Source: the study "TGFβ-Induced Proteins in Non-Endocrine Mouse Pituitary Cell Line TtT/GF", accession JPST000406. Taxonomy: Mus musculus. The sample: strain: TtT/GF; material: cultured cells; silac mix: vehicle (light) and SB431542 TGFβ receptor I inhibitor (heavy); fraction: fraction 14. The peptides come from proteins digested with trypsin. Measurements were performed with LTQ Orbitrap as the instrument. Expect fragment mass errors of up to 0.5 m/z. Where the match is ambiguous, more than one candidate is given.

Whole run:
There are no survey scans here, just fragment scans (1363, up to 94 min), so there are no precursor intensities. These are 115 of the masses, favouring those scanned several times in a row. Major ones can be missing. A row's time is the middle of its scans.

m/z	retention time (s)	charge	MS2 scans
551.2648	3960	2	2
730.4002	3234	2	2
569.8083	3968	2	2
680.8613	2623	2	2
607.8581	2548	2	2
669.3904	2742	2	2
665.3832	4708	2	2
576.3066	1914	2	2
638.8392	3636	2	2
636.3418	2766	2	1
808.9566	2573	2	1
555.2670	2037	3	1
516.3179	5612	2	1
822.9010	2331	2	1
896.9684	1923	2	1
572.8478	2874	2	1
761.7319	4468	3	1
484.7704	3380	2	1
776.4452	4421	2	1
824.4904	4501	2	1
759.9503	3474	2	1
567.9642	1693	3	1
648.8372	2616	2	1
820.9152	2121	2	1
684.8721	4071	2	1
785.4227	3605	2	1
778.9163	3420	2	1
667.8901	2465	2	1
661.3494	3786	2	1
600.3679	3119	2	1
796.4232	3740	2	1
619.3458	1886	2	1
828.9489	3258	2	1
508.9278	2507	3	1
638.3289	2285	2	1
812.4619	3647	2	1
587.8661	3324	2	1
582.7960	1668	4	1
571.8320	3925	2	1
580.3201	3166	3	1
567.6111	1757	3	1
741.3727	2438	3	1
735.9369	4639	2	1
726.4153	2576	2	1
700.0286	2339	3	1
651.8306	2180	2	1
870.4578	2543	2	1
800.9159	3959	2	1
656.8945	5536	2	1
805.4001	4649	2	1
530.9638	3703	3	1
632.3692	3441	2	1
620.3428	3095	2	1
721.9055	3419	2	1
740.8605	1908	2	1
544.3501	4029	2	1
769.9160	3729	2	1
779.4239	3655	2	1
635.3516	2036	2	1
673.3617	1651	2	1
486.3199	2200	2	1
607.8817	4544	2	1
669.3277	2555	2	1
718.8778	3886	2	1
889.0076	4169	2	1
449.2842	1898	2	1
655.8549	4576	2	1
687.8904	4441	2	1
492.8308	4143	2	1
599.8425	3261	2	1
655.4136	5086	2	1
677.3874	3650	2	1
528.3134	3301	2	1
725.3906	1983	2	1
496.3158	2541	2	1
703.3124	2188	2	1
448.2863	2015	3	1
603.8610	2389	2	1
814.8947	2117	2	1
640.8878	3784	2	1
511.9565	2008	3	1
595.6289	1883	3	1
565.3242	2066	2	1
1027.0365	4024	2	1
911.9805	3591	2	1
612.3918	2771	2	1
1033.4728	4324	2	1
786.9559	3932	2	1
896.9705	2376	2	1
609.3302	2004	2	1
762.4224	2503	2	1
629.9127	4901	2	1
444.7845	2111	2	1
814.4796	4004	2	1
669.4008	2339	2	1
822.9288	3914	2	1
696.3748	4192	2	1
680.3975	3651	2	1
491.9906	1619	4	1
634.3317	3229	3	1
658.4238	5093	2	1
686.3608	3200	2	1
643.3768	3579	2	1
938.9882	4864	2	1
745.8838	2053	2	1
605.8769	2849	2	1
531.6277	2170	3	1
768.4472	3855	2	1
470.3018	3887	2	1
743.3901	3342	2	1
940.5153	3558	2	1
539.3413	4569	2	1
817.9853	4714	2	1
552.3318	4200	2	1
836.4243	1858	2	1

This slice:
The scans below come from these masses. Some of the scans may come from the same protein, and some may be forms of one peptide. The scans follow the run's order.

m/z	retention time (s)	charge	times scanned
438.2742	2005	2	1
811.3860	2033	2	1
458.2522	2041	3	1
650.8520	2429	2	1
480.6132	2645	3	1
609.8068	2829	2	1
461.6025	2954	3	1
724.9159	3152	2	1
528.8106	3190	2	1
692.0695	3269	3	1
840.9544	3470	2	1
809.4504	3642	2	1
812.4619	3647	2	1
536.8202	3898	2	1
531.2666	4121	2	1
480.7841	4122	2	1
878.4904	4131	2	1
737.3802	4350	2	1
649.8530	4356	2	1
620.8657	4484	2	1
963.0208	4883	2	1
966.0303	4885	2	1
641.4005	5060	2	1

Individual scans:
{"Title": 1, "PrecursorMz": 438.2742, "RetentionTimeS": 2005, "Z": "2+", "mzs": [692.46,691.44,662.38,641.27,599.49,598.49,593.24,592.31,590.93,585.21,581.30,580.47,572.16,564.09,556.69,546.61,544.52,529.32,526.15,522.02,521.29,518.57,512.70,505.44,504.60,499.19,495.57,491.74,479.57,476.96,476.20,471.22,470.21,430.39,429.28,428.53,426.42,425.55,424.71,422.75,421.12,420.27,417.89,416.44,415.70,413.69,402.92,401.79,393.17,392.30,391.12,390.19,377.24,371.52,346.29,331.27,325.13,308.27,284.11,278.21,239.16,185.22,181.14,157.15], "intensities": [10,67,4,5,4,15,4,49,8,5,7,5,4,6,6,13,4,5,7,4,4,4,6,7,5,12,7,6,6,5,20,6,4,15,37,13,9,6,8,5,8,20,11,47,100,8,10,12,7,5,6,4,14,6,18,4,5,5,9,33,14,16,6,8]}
Fragment ions: 157.15: a2, 181.14: y1, 185.22: b2, 278.21: y2, 284.11: b3, 346.29: y6 2+, 377.24: y3, 429.28: precursor-H2O 2+, 499.19: b5, 505.44: y4, 581.30: b6-NH3, 592.31: y5, 593.24: y5 M+1, 598.49: b6, 599.49: b6 M+1, 691.44: y6, 692.46: y6 M+1
Matches:
  LAVSQVPR[Label:13C(6)] (confidence 99%)
Protein: Transketolase (Tkt, P40142)

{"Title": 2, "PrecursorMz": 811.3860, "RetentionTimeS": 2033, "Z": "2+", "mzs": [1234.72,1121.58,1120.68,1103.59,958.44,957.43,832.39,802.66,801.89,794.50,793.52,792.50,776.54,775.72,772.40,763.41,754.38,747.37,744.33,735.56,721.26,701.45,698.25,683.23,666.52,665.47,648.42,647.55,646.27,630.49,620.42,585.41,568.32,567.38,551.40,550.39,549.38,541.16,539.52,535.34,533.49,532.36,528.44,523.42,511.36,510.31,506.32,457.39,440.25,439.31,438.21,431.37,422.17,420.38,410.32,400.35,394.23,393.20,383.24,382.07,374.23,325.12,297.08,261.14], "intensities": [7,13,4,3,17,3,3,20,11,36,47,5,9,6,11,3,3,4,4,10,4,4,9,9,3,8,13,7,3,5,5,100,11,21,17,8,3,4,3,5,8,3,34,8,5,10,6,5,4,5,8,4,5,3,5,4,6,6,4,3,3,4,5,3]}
Fragment ions: 523.42: y5-H2O, 646.27: b7-H2O, 683.23: y6-H2O, 701.45: y6, 735.56: b14 2+, 747.37: y13 2+, 754.38: y7-H2O, 772.40: y7, 802.66: precursor-H2O 2+, 832.39: b8-H2O, 958.44: y8, 1121.58: y9, 1234.72: y10
Matches:
  AGSTALYWAC[Carbamidomethyl]HGGHK[Label:13C(6)] (confidence 90%)
Protein: Osteoclast-stimulating factor 1 (Ostf1, Q62422)

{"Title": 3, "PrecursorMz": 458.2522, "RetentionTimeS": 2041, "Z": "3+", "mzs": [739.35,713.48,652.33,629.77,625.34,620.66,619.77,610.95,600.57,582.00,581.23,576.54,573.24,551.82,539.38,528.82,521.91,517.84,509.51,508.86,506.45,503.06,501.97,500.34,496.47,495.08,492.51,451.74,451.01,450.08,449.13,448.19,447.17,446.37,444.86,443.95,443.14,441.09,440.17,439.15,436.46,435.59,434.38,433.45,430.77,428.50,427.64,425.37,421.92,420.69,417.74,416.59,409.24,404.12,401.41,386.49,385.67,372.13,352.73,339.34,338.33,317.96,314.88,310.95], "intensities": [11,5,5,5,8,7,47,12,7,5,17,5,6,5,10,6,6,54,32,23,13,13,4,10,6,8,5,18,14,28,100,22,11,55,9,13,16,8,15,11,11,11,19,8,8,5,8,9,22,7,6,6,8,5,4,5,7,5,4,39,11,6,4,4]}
Fragment ions: 339.34: y2, 434.38: y7 2+, 503.06: y8 2+, 506.45: b4, 517.84: b9 2+, 539.38: y4, 610.95: b10 2+ or y10-H2O 2+, 619.77: y10 2+, 739.35: y6
Matches:
  K[Label:13C(6)]SFHQSLAEWK[Label:13C(6)] (confidence 99%)
Protein: Sodium/potassium-transporting ATPase subunit beta-3 (Atp1b3, P97370)

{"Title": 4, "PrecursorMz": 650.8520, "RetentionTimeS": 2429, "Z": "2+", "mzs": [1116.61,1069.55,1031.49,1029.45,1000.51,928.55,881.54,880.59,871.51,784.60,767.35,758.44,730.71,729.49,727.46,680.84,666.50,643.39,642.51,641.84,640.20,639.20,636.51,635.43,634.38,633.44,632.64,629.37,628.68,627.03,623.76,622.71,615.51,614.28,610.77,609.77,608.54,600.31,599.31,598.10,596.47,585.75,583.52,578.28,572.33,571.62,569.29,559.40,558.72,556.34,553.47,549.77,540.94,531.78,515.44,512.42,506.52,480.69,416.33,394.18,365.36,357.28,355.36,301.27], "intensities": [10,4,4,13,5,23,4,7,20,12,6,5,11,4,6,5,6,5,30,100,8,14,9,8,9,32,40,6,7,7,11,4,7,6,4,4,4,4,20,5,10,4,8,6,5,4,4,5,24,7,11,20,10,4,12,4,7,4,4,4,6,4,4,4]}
Fragment ions: 365.36: y3, 512.42: y4, 515.44: y10 2+, 549.77: y11-H2O 2+, 556.34: b7-H2O, 558.72: y11 2+, 599.31: y5, 600.31: y5 M+1, 641.84: precursor-H2O 2+, 727.46: y6, 767.35: y7-NH3, 784.60: y7, 871.51: y8, 928.55: y9, 1029.45: y10, 1031.49: b11-H2O, 1116.61: y11
Matches:
  LASTGSGQSFLAR[Label:13C(6)] (confidence 99%)
Protein: Protein Hook homolog 3 (Hook3, Q8BUK6)

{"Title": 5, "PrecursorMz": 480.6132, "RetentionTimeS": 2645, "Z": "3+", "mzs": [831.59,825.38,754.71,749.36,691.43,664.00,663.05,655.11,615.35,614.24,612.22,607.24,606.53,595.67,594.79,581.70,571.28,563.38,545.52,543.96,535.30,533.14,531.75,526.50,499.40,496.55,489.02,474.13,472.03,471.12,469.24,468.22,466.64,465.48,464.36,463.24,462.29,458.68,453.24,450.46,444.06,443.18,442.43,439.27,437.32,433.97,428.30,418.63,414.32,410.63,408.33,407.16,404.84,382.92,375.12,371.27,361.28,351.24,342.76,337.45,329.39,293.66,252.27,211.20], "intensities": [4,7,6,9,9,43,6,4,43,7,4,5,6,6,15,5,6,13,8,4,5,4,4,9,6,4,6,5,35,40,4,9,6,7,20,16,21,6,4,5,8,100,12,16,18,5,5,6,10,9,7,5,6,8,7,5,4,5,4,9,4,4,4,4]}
Fragment ions: 211.20: b2, 252.27: y2, 351.24: y3, 371.27: b3, 410.63: y10 3+, 439.27: b7 2+, 443.18: y11 3+, 464.36: y4, 465.48: y4 M+1, 471.12: y8 2+, 535.30: y9 2+, 545.52: b9 2+, 563.38: y5, 594.79: b10 2+, 612.22: b5, 615.35: y10 2+, 664.00: y11 2+, 691.43: y6, 749.36: b6
Matches:
  LPC[Carbamidomethyl]QLHQVIVAR[Label:13C(6)] (confidence 99%)
Protein: Calpain-2 catalytic subunit (Capn2, O08529)

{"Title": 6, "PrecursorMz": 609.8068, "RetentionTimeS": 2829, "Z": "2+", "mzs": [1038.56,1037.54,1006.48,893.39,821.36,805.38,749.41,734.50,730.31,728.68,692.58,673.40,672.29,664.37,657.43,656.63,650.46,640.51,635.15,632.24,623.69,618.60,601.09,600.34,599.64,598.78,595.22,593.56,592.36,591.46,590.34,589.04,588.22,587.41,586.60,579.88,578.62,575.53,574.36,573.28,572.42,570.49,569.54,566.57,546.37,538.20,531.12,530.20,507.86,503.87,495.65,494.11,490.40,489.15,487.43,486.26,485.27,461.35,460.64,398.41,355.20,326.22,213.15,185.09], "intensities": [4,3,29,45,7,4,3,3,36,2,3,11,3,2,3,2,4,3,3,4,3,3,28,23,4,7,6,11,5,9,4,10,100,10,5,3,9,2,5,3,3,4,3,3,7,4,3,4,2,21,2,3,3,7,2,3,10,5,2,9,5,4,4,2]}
Fragment ions: 185.09: a2, 213.15: b2, 326.22: b3, 398.41: y3, 461.35: a4, 485.27: y4, 486.26: y4 M+1, 503.87: y9 2+, 546.37: b5, 601.09: precursor-H2O 2+, 673.40: y6, 730.31: y7, 734.50: b7, 821.36: b8, 893.39: y8, 1006.48: y9, 1038.56: b10
Matches:
  LVIYGGMSGC[Carbamidomethyl]R[Label:13C(6)] (confidence 99%)
Protein: Host cell factor 1 (Hcfc1, Q61191)

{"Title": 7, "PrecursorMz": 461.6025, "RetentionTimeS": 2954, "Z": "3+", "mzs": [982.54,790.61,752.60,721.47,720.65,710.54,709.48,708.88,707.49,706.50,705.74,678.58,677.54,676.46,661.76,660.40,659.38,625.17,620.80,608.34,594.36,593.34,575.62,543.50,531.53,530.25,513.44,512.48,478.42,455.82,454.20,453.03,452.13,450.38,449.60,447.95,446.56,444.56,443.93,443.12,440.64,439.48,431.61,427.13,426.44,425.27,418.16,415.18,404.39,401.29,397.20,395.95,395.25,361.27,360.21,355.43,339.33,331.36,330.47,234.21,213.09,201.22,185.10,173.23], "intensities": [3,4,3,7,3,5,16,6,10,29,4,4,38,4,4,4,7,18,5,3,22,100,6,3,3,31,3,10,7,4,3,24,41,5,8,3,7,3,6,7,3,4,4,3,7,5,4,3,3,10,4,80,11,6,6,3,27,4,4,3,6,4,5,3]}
Fragment ions: 234.21: b2, 339.33: y5 2+, 395.95: y6 2+, 401.29: y3, 478.42: b4, 512.48: y4-H2O, 530.25: y4, 593.34: b5, 594.36: b5 M+1, 677.54: y5, 678.58: y5 M+1, 706.50: b6, 707.49: b6 M+1, 790.61: y6, 982.54: b8
Matches:
  R[Label:13C(6)]APFDLFENK[Label:13C(6)]K[Label:13C(6)] (confidence 99%)
Protein: Heat shock protein HSP 90-beta (Hsp90ab1, P11499)

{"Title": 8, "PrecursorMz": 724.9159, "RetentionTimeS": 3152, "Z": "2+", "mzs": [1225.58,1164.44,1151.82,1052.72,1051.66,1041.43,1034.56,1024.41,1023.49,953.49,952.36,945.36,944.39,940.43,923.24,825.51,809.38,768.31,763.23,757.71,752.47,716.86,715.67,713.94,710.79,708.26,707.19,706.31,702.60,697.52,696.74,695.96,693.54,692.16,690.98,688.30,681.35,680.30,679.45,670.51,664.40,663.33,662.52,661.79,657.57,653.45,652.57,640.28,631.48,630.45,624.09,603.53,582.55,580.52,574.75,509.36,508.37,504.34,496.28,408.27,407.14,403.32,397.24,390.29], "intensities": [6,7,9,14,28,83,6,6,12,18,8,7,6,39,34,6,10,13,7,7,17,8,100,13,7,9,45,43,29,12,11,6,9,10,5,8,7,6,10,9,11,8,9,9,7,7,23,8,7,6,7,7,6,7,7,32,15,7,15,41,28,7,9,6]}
Fragment ions: 390.29: y4-H2O, 397.24: b4, 408.27: y4, 496.28: b5, 509.36: y5, 640.28: y6, 679.45: y7-H2O, 697.52: y7, 715.67: precursor-H2O 2+, 752.47: b7, 809.38: b8, 825.51: y8, 940.43: b9, 953.49: y9, 1023.49: b10-H2O, 1034.56: y10-H2O, 1041.43: b10, 1151.82: y11, 1225.58: b12
Matches:
  ALIVVQQGMTPSAK[Label:13C(6)] (confidence 99%)
Protein: DNA-directed RNA polymerases I, II, and III subunit RPABC1 (Polr2e, Q80UW8)

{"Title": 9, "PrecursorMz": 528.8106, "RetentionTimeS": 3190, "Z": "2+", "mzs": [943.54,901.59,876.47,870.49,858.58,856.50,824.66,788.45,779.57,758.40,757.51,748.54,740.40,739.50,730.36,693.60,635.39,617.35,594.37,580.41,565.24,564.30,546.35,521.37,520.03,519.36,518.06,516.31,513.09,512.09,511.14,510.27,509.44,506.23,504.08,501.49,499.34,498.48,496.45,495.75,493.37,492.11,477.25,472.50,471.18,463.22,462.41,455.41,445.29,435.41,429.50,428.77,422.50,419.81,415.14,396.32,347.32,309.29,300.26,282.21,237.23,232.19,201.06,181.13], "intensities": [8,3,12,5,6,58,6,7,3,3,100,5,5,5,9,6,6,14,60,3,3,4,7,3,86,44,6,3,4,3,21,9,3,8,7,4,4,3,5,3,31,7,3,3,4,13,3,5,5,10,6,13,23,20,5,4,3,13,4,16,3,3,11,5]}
Fragment ions: 181.13: y1, 201.06: b2, 282.21: b3-H2O, 300.26: b3, 309.29: y2, 419.81: y7-H2O 2+, 428.77: y7 2+, 445.29: b4-H2O, 463.22: b4, 493.37: y4, 520.03: precursor-H2O 2+, 546.35: b5-H2O, 564.30: b5, 594.37: y5, 617.35: b6-H2O, 635.39: b6, 730.36: b7-H2O, 739.50: y6-H2O, 748.54: b7, 757.51: y6, 758.40: y6 M+1, 856.50: y7, 858.58: b8-H2O, 876.47: b8, 943.54: y8
Matches:
  LSVYTALQR[Label:13C(6)] (confidence 99%)
Protein: Plectin (Plec, Q9QXS1)

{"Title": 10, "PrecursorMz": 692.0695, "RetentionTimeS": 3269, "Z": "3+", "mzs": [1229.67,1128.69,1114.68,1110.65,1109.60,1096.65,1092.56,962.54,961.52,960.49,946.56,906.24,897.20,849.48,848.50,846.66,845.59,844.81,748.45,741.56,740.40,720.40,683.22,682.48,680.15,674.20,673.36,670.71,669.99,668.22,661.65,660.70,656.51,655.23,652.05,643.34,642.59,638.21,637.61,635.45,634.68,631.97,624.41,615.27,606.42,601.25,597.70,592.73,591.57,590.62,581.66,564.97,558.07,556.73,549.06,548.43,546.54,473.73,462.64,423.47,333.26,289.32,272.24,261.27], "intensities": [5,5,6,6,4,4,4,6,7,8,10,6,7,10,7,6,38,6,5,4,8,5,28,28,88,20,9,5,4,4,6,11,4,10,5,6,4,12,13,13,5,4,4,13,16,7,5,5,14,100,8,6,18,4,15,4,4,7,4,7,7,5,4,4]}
Fragment ions: 333.26: a3, 473.73: y10 2+, 549.06: y12-H2O 2+, 558.07: y12 2+, 564.97: b11 2+, 601.25: y13 2+, 606.42: b12-H2O 2+, 615.27: b12 2+, 635.45: y7, 652.05: y14 2+, 673.36: b6, 720.40: b14 2+, 748.45: y8, 845.59: y9, 846.66: y9 M+1, 906.24: y19 2+, 946.56: y10, 960.49: b9, 1096.65: y12-H2O, 1110.65: b11-H2O, 1114.68: y12, 1128.69: b11, 1229.67: b12
Matches:
  EK[Label:13C(6)]PQALVTSPATPLPAGSGIK[Label:13C(6)] (confidence 99%)
Protein: Craniofacial development protein 1 (Cfdp1, O88271)

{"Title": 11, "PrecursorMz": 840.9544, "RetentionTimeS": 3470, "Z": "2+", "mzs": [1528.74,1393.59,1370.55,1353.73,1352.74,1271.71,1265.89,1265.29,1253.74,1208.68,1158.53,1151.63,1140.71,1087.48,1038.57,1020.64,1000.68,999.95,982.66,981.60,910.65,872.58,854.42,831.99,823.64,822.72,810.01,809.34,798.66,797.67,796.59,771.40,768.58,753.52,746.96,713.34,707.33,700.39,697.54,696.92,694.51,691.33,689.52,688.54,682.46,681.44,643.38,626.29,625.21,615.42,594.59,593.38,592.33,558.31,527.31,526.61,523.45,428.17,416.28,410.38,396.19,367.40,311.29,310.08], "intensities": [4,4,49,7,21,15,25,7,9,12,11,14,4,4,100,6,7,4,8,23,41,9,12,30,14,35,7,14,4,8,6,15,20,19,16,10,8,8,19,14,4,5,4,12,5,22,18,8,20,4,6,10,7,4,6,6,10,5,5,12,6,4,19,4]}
Fragment ions: 311.29: y3, 410.38: y4, 416.28: b4, 523.45: y5, 615.42: a7, 625.21: b7-H2O, 643.38: b7, 681.44: y7, 688.54: y15-H2O 2+, 697.54: y15 2+, 700.39: b8, 746.96: y16 2+, 753.52: b9-H2O, 771.40: b9, 809.34: y8, 831.99: precursor-H2O 2+, 854.42: b10-H2O, 872.58: b10, 910.65: y9, 981.60: y10, 1000.68: b11, 1020.64: y11-H2O, 1038.57: y11, 1087.48: b12, 1140.71: b13-H2O, 1151.63: y12, 1158.53: b13, 1208.68: y13, 1253.74: b14-H2O, 1265.89: y14, 1271.71: b14, 1352.74: b15-H2O, 1370.55: b15, 1528.74: b17
Matches:
  GMVQGGLGATQSALVGTK[Label:13C(6)] (confidence 99%)
Protein: Perilipin-4 (Plin4, O88492)

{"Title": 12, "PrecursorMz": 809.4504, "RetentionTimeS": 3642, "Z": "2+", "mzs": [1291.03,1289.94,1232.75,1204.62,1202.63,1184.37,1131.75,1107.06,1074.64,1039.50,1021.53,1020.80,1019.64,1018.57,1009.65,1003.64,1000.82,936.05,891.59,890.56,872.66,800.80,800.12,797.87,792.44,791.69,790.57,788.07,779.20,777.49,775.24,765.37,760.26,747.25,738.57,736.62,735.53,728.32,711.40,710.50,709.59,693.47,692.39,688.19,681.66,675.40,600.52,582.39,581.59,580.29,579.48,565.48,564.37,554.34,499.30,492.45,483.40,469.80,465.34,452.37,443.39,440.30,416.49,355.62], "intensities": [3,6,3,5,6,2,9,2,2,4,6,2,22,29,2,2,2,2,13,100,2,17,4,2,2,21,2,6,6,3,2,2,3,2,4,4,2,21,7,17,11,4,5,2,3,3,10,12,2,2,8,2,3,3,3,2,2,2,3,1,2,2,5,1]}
Fragment ions: 416.49: y3, 579.48: y4, 580.29: y4 M+1, 582.39: b6-H2O, 600.52: b6, 675.40: y5-NH3, 692.39: y5, 709.59: y12 2+, 710.50: b7-H2O, 728.32: b7, 760.26: y13 2+, 800.80: precursor-H2O 2+, 872.66: y7-H2O, 890.56: y7, 891.59: y7 M+1, 1018.57: y8, 1019.64: y8 M+1, 1021.53: b10-H2O, 1039.50: b10, 1131.75: y9, 1202.63: b11, 1232.75: y10, 1289.94: y11, 1291.03: y11 M+1
Matches:
  VTQGTLQPTLYQIR (confidence 99%)
Protein: Protein flightless-1 homolog (Flii, Q9JJ28)

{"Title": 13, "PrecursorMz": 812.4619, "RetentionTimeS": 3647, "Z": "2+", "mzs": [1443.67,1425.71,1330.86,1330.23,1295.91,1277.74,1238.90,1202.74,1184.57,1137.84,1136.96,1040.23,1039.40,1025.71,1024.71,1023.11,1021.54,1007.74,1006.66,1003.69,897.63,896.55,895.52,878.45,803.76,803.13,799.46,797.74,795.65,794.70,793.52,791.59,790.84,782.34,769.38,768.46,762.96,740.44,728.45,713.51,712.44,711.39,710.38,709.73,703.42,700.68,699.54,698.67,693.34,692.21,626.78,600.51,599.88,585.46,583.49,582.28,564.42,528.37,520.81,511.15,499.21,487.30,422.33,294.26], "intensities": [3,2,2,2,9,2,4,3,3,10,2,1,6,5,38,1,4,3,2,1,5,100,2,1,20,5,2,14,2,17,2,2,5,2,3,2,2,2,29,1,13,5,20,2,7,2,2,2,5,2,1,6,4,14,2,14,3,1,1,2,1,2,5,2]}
Relative to scan 12, the neutral mass is about 6.02 Da heavier. The peaks in common include scan 12's b6, b7 and b11. Shifted by that mass: that scan's y3 to 422.33, y4 to 585.46, y7 to 896.55, y8 to 1024.71, y9 to 1137.84.
Fragment ions: 422.33: y3, 487.30: b5, 582.28: b6-H2O, 585.46: y4, 600.51: b6, 710.38: b7-H2O, 712.44: y12 2+, 728.45: b7, 799.46: y6, 803.76: precursor-H2O 2+, 896.55: y7, 897.63: y7 M+1, 1007.74: y8-NH3, 1021.54: b10-H2O, 1024.71: y8, 1025.71: y8 M+1, 1137.84: y9, 1184.57: b11-H2O, 1202.74: b11, 1238.90: y10, 1295.91: y11, 1425.71: b13-H2O
Matches:
  VTQGTLQPTLYQIR[Label:13C(6)] (confidence 99%)
Protein: Protein flightless-1 homolog (Flii, Q9JJ28)

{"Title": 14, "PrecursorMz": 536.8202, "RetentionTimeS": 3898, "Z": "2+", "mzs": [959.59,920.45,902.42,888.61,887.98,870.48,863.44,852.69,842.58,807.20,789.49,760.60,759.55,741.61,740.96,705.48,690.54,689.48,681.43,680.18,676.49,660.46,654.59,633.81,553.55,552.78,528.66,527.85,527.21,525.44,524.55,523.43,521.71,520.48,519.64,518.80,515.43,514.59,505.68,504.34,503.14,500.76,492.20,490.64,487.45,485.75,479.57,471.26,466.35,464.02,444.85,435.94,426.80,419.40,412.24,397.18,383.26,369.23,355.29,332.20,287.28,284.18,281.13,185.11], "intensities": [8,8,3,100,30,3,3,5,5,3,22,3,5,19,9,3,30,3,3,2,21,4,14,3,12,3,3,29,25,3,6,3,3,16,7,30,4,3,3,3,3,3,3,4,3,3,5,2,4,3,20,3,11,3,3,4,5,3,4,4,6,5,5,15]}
Fragment ions: 185.11: b2, 332.20: b3, 419.40: b4, 444.85: y8 2+, 466.35: y4, 520.48: b5, 527.85: precursor-H2O 2+, 553.55: y5, 654.59: y6, 676.49: b7-H2O, 741.61: y7, 789.49: b8-H2O, 888.61: y8, 920.45: b9, 959.59: y9
Matches:
  IAFSTSSLLK[Label:13C(6)] (confidence 99%)
Protein: Acyl-coenzyme A thioesterase 9, mitochondrial (Acot9, Q9R0X4) (or a close relative)

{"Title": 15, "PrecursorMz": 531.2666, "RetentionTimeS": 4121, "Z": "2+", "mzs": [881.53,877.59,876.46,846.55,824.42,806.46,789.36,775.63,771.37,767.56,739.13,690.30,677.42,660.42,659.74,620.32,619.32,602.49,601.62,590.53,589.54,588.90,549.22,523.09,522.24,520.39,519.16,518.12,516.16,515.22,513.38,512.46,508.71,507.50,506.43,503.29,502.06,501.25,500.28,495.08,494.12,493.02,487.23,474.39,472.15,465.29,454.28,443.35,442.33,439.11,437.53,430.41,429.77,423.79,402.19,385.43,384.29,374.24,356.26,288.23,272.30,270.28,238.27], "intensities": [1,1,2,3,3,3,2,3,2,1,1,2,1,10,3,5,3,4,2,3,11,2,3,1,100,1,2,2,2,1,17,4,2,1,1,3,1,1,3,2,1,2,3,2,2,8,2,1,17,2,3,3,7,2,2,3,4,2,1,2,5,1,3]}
Fragment ions: 238.27: y2, 384.29: b4-H2O, 423.79: y7 2+, 442.33: y4, 443.35: y4 M+1, 513.38: y5, 522.24: precursor-H2O 2+, 549.22: b5, 620.32: b6, 660.42: y6, 806.46: b8-H2O, 824.42: b8, 846.55: y7
Matches:
  GGTWFAGFGR[Label:13C(6)] (confidence 99%)
Protein: NADH dehydrogenase [ubiquinone] flavoprotein 1, mitochondrial (Ndufv1, Q91YT0)

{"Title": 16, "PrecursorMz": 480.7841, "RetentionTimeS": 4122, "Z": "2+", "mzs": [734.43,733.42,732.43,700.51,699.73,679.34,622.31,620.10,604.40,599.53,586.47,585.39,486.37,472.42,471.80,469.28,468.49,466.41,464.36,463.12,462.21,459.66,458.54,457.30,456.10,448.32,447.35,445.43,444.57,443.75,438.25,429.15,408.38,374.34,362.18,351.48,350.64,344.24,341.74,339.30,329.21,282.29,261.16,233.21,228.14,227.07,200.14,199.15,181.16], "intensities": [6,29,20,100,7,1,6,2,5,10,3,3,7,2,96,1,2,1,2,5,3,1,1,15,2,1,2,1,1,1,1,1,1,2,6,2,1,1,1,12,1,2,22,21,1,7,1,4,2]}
Fragment ions: 233.21: a2, 261.16: b2, 339.30: y3, 362.18: b3, 447.35: a4, 457.30: b4-H2O, 471.80: precursor-H2O 2+, 486.37: y4, 599.53: y5, 604.40: b5-H2O, 622.31: b5, 700.51: y6
Matches:
  FITIFGTR[Label:13C(6)] (confidence 99%)
Protein: Annexin A5 (Anxa5, P48036)

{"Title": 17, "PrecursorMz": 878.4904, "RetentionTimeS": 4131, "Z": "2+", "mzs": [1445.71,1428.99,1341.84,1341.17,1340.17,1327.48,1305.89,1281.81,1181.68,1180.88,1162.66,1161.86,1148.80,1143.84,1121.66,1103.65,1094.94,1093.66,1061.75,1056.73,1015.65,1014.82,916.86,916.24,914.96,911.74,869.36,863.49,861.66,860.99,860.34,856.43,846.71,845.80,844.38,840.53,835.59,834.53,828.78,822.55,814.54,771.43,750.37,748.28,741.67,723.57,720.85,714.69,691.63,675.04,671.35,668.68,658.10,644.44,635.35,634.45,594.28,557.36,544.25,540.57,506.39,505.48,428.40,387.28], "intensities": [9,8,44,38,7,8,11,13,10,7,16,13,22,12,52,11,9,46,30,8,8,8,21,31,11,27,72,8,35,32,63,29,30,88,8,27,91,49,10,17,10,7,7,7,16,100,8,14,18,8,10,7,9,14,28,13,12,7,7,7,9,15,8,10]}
Fragment ions: 387.28: a4, 544.25: y11 2+, 635.35: y6, 723.57: b8-H2O, 741.67: b8, 748.28: y7, 822.55: b9-H2O, 840.53: b9, 845.80: y8, 846.71: y8 M+1, 869.36: precursor-H2O 2+, 911.74: b10, 1015.65: y10, 1103.65: b12-H2O, 1121.66: b12, 1305.89: b14, 1341.84: y14
Matches:
  GPFLPASAVAPIPSPSNK[Label:13C(6)] (confidence 90%)
Protein: FAST kinase domain-containing protein 4 (Tbrg4, Q91YM4)

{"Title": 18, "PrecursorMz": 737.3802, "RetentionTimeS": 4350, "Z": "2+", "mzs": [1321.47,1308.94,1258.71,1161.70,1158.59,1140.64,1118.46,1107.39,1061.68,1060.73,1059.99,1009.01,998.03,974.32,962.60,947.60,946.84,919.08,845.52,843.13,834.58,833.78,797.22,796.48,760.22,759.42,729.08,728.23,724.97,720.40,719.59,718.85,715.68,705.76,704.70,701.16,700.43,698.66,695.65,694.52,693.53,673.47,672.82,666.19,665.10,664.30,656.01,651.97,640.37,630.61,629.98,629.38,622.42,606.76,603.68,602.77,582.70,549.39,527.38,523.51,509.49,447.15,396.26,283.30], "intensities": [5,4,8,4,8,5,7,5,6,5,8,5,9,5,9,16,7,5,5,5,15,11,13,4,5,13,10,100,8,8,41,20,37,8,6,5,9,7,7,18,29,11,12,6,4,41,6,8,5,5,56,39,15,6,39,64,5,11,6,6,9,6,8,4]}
Fragment ions: 396.26: b5-H2O, 447.15: y3, 527.38: b6, 622.42: b7-H2O, 629.98: y10 2+, 640.37: b7, 664.30: y11-H2O 2+, 673.47: y11 2+, 728.23: precursor-H2O 2+, 834.58: y6, 947.60: y7, 1060.73: y8, 1140.64: b11-H2O, 1158.59: b11, 1161.70: y9, 1258.71: y10, 1321.47: b12
Matches:
  AGSPTLLNC[Carbamidomethyl]LMYK[Label:13C(6)] (confidence 99%)
Protein: Dolichyl-diphosphooligosaccharide--protein glycosyltransferase subunit STT3B (Stt3b, Q3TDQ1)

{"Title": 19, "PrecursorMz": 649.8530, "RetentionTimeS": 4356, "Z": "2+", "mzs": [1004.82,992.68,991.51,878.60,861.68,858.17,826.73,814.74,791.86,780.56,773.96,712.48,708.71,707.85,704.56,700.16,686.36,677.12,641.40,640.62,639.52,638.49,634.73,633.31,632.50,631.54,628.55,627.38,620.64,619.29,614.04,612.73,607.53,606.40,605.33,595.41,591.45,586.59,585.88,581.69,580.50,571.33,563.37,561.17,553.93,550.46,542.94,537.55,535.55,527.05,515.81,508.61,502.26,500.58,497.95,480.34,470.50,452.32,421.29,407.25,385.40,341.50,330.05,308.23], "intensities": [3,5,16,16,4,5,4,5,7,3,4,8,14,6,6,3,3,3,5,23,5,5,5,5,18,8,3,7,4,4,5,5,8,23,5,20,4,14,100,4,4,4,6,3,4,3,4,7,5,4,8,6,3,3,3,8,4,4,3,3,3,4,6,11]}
Fragment ions: 308.23: b2, 421.29: b3, 591.45: b5, 595.41: y5, 704.56: b6, 708.71: y6, 878.60: y8, 991.51: y9, 992.68: y9 M+1
Matches:
  FC[Carbamidomethyl]LGLLSNVNR[Label:13C(6)] (confidence 99%)
Protein: Mothers against decapentaplegic homolog 3 (Smad3, Q8BUN5) (or a close relative)

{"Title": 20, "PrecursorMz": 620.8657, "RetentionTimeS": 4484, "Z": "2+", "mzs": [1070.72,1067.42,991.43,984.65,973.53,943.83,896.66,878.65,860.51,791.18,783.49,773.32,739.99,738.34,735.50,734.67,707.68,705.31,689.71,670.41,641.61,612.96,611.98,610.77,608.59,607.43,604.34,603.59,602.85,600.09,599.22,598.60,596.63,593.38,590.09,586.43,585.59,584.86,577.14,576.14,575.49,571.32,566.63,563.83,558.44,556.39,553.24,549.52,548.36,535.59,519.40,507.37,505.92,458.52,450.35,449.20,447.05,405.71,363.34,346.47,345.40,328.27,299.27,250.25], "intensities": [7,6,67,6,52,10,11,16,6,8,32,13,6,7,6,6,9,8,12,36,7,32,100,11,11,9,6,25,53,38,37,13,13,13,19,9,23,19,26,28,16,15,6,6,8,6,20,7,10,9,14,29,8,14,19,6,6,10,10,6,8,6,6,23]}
Fragment ions: 250.25: y2, 345.40: y3-H2O or b4, 363.34: y3, 450.35: y4, 507.37: y5, 571.32: b6, 611.98: precursor-H2O 2+, 670.41: y6, 783.49: y7, 860.51: b9-H2O, 878.65: b9 or y8-H2O, 896.66: y8, 973.53: b10-H2O
Matches:
  GLSSLLYGSIPK[Label:13C(6)] (confidence 99%)
Protein: Tricarboxylate transport protein, mitochondrial (Slc25a1, Q8JZU2)

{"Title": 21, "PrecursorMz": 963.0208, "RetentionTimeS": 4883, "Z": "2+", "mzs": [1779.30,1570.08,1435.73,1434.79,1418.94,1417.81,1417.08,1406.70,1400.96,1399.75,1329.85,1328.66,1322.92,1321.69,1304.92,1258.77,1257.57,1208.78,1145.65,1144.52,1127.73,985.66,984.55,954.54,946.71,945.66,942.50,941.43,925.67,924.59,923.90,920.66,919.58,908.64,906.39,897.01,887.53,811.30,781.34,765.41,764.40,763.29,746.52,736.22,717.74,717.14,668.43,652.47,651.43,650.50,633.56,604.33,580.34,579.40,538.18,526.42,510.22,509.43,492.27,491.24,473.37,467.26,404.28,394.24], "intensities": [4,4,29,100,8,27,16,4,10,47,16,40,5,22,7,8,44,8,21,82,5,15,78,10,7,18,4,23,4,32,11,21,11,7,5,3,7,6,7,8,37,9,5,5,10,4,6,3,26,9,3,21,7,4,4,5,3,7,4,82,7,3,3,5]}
Fragment ions: 394.24: y3, 491.24: y4, 492.27: y4 M+1, 526.42: b6, 579.40: b7-H2O, 580.34: b7-NH3, 604.33: y5, 651.43: b8-NH3, 652.47: b8-NH3 M+1, 668.43: b8, 763.29: b9-H2O, 764.40: b9-NH3, 765.41: b9-NH3 M+1, 781.34: b9, 887.53: y8, 906.39: y18 2+, 941.43: b10, 942.50: b10 M+1, 984.55: y9, 985.66: y9 M+1, 1144.52: y10, 1145.65: y10 M+1, 1208.78: b13, 1257.57: y11, 1258.77: y11 M+1, 1321.69: b14, 1328.66: y12, 1329.85: y12 M+1, 1399.75: y13, 1406.70: a15, 1417.81: b15-NH3, 1418.94: b15-NH3 M+1, 1434.79: b15, 1435.73: b15 M+1
Matches:
  LGNAGIAALC[Carbamidomethyl]PGLLLPSC[Carbamidomethyl]K (confidence 99%)
Protein: Ribonuclease inhibitor (Rnh1, Q91VI7)

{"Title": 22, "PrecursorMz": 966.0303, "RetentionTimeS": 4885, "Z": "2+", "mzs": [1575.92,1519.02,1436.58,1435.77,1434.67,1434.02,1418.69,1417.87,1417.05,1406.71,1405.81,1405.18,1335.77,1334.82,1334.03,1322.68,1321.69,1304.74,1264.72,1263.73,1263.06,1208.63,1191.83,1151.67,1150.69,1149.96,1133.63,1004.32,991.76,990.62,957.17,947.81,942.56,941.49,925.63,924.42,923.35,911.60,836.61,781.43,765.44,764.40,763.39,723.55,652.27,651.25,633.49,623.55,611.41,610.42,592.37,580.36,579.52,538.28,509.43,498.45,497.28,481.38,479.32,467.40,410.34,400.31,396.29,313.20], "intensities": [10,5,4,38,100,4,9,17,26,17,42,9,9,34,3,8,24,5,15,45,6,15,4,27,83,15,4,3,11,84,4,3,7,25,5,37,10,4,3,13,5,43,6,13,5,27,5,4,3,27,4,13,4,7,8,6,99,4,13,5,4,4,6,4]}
Compared with scan 21, the neutral mass is about 6.02 Da heavier. Shared peaks include that scan's b9, b10, b13, b14 and b15. Moved by the same mass: scan 21's y3 to 400.31, y4 to 497.28, y5 to 610.42, y9 to 990.62, y10 to 1150.69.
Fragment ions: 313.20: y2, 396.29: b5-NH3, 400.31: y3, 479.32: y4-H2O, 497.28: y4, 509.43: b6-NH3, 579.52: b7-H2O, 580.36: b7-NH3, 592.37: y5-H2O, 610.42: y5, 611.41: y5 M+1, 651.25: b8-NH3, 652.27: b8-NH3 M+1, 723.55: y6, 763.39: b9-H2O, 764.40: b9-NH3, 765.44: b9-NH3 M+1, 781.43: b9, 836.61: y7, 923.35: b10-H2O, 924.42: b10-NH3, 941.49: b10, 942.56: b10 M+1, 957.17: precursor-H2O 2+, 990.62: y9, 991.76: y9 M+1, 1133.63: y10-NH3, 1150.69: y10, 1151.67: y10 M+1, 1191.83: b13-NH3, 1208.63: b13, 1263.73: y11, 1264.72: y11 M+1, 1304.74: b14-NH3, 1321.69: b14, 1322.68: b14 M+1, 1334.82: y12, 1335.77: y12 M+1, 1405.81: y13, 1406.71: y13 M+1, 1434.67: b15, 1435.77: b15 M+1, 1519.02: y14, 1575.92: y15
Matches:
  LGNAGIAALC[Carbamidomethyl]PGLLLPSC[Carbamidomethyl]K[Label:13C(6)] (confidence 99%)
Protein: Ribonuclease inhibitor (Rnh1, Q91VI7)

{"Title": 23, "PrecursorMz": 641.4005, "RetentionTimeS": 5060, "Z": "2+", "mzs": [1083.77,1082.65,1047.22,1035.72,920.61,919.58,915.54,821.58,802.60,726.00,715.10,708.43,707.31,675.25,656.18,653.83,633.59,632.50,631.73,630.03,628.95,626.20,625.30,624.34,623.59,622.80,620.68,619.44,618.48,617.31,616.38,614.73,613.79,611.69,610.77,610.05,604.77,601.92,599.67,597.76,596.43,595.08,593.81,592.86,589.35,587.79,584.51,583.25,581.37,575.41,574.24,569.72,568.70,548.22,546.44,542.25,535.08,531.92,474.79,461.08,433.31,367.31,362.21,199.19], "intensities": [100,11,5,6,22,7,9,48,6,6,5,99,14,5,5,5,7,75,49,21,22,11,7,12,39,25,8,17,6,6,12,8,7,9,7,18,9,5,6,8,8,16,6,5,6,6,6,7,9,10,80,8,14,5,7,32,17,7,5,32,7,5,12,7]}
Fragment ions: 199.19: b2, 362.21: b3, 367.31: y3, 433.31: a4, 461.08: y8 2+, 542.25: y9 2+, 546.44: a5, 574.24: b5, 575.41: b5 M+1, 632.50: precursor-H2O 2+, 708.43: y6, 821.58: y7, 915.54: b8, 920.61: y8, 1083.77: y9
Matches:
  VVYVLPMLTIK[Label:13C(6)] (confidence 99%)
Protein: Leucine--tRNA ligase, cytoplasmic (Lars1, Q8BMJ2)

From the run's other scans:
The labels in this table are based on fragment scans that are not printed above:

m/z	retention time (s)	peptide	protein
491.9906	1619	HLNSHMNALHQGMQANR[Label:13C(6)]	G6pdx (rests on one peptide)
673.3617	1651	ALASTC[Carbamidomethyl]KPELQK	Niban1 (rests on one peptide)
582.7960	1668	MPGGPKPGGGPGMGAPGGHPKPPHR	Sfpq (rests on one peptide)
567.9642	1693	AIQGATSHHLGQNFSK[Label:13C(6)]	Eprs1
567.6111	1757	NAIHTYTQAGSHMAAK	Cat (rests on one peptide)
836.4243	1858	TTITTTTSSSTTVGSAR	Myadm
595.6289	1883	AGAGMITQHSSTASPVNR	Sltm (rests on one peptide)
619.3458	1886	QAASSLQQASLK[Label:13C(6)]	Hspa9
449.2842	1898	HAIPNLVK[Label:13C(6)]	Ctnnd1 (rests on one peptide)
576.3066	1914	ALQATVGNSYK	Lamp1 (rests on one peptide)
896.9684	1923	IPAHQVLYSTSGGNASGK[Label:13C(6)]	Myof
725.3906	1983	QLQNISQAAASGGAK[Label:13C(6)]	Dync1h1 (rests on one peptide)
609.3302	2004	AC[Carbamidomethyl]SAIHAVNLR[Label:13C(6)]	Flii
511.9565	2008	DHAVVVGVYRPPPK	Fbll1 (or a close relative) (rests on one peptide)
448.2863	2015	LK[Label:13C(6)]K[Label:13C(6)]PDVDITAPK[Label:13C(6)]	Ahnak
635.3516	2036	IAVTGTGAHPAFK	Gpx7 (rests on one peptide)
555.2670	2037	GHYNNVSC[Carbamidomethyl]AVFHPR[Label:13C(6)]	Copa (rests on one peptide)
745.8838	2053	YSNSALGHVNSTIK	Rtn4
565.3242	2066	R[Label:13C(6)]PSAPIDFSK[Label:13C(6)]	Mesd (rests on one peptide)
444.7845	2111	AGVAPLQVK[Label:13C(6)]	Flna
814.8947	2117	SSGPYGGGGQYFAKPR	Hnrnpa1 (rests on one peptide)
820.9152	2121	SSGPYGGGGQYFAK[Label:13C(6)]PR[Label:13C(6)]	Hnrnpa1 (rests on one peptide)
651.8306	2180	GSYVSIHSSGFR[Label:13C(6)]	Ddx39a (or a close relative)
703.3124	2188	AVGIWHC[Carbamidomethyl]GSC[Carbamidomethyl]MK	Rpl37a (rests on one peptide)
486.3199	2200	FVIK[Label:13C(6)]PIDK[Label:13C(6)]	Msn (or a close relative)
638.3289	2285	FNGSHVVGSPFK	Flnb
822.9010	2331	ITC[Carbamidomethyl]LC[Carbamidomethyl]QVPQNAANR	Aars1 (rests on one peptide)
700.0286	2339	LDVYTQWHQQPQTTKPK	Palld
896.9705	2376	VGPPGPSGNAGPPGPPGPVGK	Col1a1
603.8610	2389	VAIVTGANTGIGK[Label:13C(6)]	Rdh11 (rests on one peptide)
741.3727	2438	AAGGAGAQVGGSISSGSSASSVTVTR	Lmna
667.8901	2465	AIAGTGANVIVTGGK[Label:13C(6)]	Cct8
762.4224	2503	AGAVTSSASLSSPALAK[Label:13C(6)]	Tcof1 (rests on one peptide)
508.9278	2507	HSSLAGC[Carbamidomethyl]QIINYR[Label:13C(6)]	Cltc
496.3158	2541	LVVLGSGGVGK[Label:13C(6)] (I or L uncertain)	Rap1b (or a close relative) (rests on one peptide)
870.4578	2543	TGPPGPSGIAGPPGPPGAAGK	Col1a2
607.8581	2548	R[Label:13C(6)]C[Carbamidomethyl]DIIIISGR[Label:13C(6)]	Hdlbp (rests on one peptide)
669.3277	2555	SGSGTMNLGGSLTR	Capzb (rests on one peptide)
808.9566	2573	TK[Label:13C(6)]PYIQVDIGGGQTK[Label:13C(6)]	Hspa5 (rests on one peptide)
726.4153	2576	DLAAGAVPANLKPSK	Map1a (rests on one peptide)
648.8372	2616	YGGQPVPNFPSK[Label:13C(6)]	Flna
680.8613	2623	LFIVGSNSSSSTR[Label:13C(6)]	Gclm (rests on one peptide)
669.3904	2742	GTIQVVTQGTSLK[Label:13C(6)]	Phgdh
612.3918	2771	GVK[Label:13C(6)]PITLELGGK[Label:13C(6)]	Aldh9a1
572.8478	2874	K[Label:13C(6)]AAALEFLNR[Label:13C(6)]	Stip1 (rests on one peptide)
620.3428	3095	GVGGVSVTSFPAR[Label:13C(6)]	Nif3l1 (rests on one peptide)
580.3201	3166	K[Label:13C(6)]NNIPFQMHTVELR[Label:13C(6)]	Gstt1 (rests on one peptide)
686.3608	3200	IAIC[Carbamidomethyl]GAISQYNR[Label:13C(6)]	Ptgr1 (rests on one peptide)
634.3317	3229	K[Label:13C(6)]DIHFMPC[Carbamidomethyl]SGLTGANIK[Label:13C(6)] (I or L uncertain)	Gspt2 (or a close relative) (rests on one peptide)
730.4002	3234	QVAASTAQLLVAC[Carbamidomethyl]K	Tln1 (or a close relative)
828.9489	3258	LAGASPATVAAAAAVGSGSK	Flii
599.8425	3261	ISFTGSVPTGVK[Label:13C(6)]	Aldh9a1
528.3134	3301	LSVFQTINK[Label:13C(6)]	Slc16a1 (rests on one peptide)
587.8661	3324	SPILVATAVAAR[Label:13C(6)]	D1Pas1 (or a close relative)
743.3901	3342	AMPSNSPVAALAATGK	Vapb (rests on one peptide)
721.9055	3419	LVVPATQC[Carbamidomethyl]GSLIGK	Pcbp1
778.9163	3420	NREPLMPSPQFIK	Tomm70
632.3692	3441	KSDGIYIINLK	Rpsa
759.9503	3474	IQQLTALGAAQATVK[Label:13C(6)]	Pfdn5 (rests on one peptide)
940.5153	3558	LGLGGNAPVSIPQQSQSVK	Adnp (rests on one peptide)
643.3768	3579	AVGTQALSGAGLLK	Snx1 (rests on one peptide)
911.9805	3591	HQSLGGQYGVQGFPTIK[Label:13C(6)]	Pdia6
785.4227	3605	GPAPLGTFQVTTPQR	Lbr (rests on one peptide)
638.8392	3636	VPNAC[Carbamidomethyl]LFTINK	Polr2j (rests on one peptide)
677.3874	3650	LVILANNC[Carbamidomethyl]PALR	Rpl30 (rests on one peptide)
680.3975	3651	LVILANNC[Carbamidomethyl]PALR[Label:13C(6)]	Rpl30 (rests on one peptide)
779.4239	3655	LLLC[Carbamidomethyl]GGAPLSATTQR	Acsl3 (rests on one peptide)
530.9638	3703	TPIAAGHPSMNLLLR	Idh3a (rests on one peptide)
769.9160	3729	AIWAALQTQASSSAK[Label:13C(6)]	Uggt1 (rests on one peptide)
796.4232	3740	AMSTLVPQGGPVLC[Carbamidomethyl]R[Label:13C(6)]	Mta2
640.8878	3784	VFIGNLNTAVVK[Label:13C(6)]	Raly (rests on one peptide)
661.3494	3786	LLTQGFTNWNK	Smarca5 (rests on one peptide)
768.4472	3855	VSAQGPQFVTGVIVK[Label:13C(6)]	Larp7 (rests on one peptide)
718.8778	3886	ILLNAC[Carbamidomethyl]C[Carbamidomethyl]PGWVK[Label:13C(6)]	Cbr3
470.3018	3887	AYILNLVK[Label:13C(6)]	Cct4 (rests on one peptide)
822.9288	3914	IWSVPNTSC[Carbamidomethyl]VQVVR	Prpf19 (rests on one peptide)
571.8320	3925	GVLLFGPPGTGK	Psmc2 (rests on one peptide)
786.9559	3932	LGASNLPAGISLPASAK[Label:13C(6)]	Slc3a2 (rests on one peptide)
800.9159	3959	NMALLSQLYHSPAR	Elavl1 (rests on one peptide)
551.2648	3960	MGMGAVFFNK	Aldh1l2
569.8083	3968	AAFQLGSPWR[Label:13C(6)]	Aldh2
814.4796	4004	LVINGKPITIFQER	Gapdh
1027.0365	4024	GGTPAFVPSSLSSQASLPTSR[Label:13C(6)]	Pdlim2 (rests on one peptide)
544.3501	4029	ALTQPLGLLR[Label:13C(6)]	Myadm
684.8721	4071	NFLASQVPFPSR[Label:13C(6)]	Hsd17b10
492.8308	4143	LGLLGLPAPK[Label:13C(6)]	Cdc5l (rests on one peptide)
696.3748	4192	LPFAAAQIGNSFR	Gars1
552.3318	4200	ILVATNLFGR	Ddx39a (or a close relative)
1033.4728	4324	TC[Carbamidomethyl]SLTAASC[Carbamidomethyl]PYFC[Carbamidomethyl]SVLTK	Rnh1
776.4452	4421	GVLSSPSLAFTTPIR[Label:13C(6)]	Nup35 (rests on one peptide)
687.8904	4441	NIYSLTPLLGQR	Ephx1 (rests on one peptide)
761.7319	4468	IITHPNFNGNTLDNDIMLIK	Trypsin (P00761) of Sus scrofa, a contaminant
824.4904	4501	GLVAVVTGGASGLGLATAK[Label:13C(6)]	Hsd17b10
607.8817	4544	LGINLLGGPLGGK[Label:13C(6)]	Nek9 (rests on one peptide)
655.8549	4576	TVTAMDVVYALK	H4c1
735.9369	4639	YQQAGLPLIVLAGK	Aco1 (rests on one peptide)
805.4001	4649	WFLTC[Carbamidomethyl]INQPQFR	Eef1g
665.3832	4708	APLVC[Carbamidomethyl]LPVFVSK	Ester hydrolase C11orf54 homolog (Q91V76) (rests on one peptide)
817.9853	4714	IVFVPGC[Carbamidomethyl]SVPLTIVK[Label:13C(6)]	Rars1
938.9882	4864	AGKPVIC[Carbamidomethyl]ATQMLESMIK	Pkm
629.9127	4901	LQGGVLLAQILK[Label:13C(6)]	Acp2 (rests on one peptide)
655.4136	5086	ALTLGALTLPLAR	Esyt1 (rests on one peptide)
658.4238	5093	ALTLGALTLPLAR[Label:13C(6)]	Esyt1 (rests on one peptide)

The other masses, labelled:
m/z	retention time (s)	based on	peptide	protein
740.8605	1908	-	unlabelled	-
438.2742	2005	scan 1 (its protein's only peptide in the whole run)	LAVSQVPR[Label:13C(6)]	Tkt (rests on one peptide)
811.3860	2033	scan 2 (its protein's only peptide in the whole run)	AGSTALYWAC[Carbamidomethyl]HGGHK[Label:13C(6)]	Ostf1 (rests on one peptide)
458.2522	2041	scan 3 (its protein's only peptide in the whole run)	K[Label:13C(6)]SFHQSLAEWK[Label:13C(6)]	Atp1b3 (rests on one peptide)
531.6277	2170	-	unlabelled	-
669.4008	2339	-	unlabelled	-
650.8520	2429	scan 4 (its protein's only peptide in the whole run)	LASTGSGQSFLAR[Label:13C(6)]	Hook3 (rests on one peptide)
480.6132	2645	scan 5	LPC[Carbamidomethyl]QLHQVIVAR[Label:13C(6)]	Capn2
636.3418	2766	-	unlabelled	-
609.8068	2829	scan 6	LVIYGGMSGC[Carbamidomethyl]R[Label:13C(6)]	Hcfc1
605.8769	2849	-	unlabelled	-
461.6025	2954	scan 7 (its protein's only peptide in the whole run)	R[Label:13C(6)]APFDLFENK[Label:13C(6)]K[Label:13C(6)]	Hsp90ab1 (rests on one peptide)
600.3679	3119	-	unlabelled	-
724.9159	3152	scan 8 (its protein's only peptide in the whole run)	ALIVVQQGMTPSAK[Label:13C(6)]	Polr2e (rests on one peptide)
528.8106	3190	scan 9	LSVYTALQR[Label:13C(6)]	Plec
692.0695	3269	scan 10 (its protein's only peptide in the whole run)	EK[Label:13C(6)]PQALVTSPATPLPAGSGIK[Label:13C(6)]	Cfdp1 (rests on one peptide)
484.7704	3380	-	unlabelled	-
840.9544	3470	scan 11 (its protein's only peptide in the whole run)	GMVQGGLGATQSALVGTK[Label:13C(6)]	Plin4 (rests on one peptide)
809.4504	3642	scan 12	VTQGTLQPTLYQIR	Flii
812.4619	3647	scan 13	VTQGTLQPTLYQIR[Label:13C(6)]	Flii
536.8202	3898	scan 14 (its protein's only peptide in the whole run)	IAFSTSSLLK[Label:13C(6)]	Acot9 (or a close relative) (rests on one peptide)
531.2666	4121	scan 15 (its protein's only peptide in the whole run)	GGTWFAGFGR[Label:13C(6)]	Ndufv1 (rests on one peptide)
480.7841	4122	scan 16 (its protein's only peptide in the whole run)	FITIFGTR[Label:13C(6)]	Anxa5 (rests on one peptide)
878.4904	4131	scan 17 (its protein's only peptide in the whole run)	GPFLPASAVAPIPSPSNK[Label:13C(6)]	Tbrg4 (rests on one peptide)
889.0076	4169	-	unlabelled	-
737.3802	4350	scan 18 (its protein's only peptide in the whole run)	AGSPTLLNC[Carbamidomethyl]LMYK[Label:13C(6)]	Stt3b (rests on one peptide)
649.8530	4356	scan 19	FC[Carbamidomethyl]LGLLSNVNR[Label:13C(6)]	Smad3 (or a close relative)
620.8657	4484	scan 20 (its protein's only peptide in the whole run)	GLSSLLYGSIPK[Label:13C(6)]	Slc25a1 (rests on one peptide)
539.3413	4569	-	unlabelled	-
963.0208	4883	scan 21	LGNAGIAALC[Carbamidomethyl]PGLLLPSC[Carbamidomethyl]K	Rnh1
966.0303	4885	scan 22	LGNAGIAALC[Carbamidomethyl]PGLLLPSC[Carbamidomethyl]K[Label:13C(6)]	Rnh1
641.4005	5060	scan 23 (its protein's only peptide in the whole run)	VVYVLPMLTIK[Label:13C(6)]	Lars1 (rests on one peptide)
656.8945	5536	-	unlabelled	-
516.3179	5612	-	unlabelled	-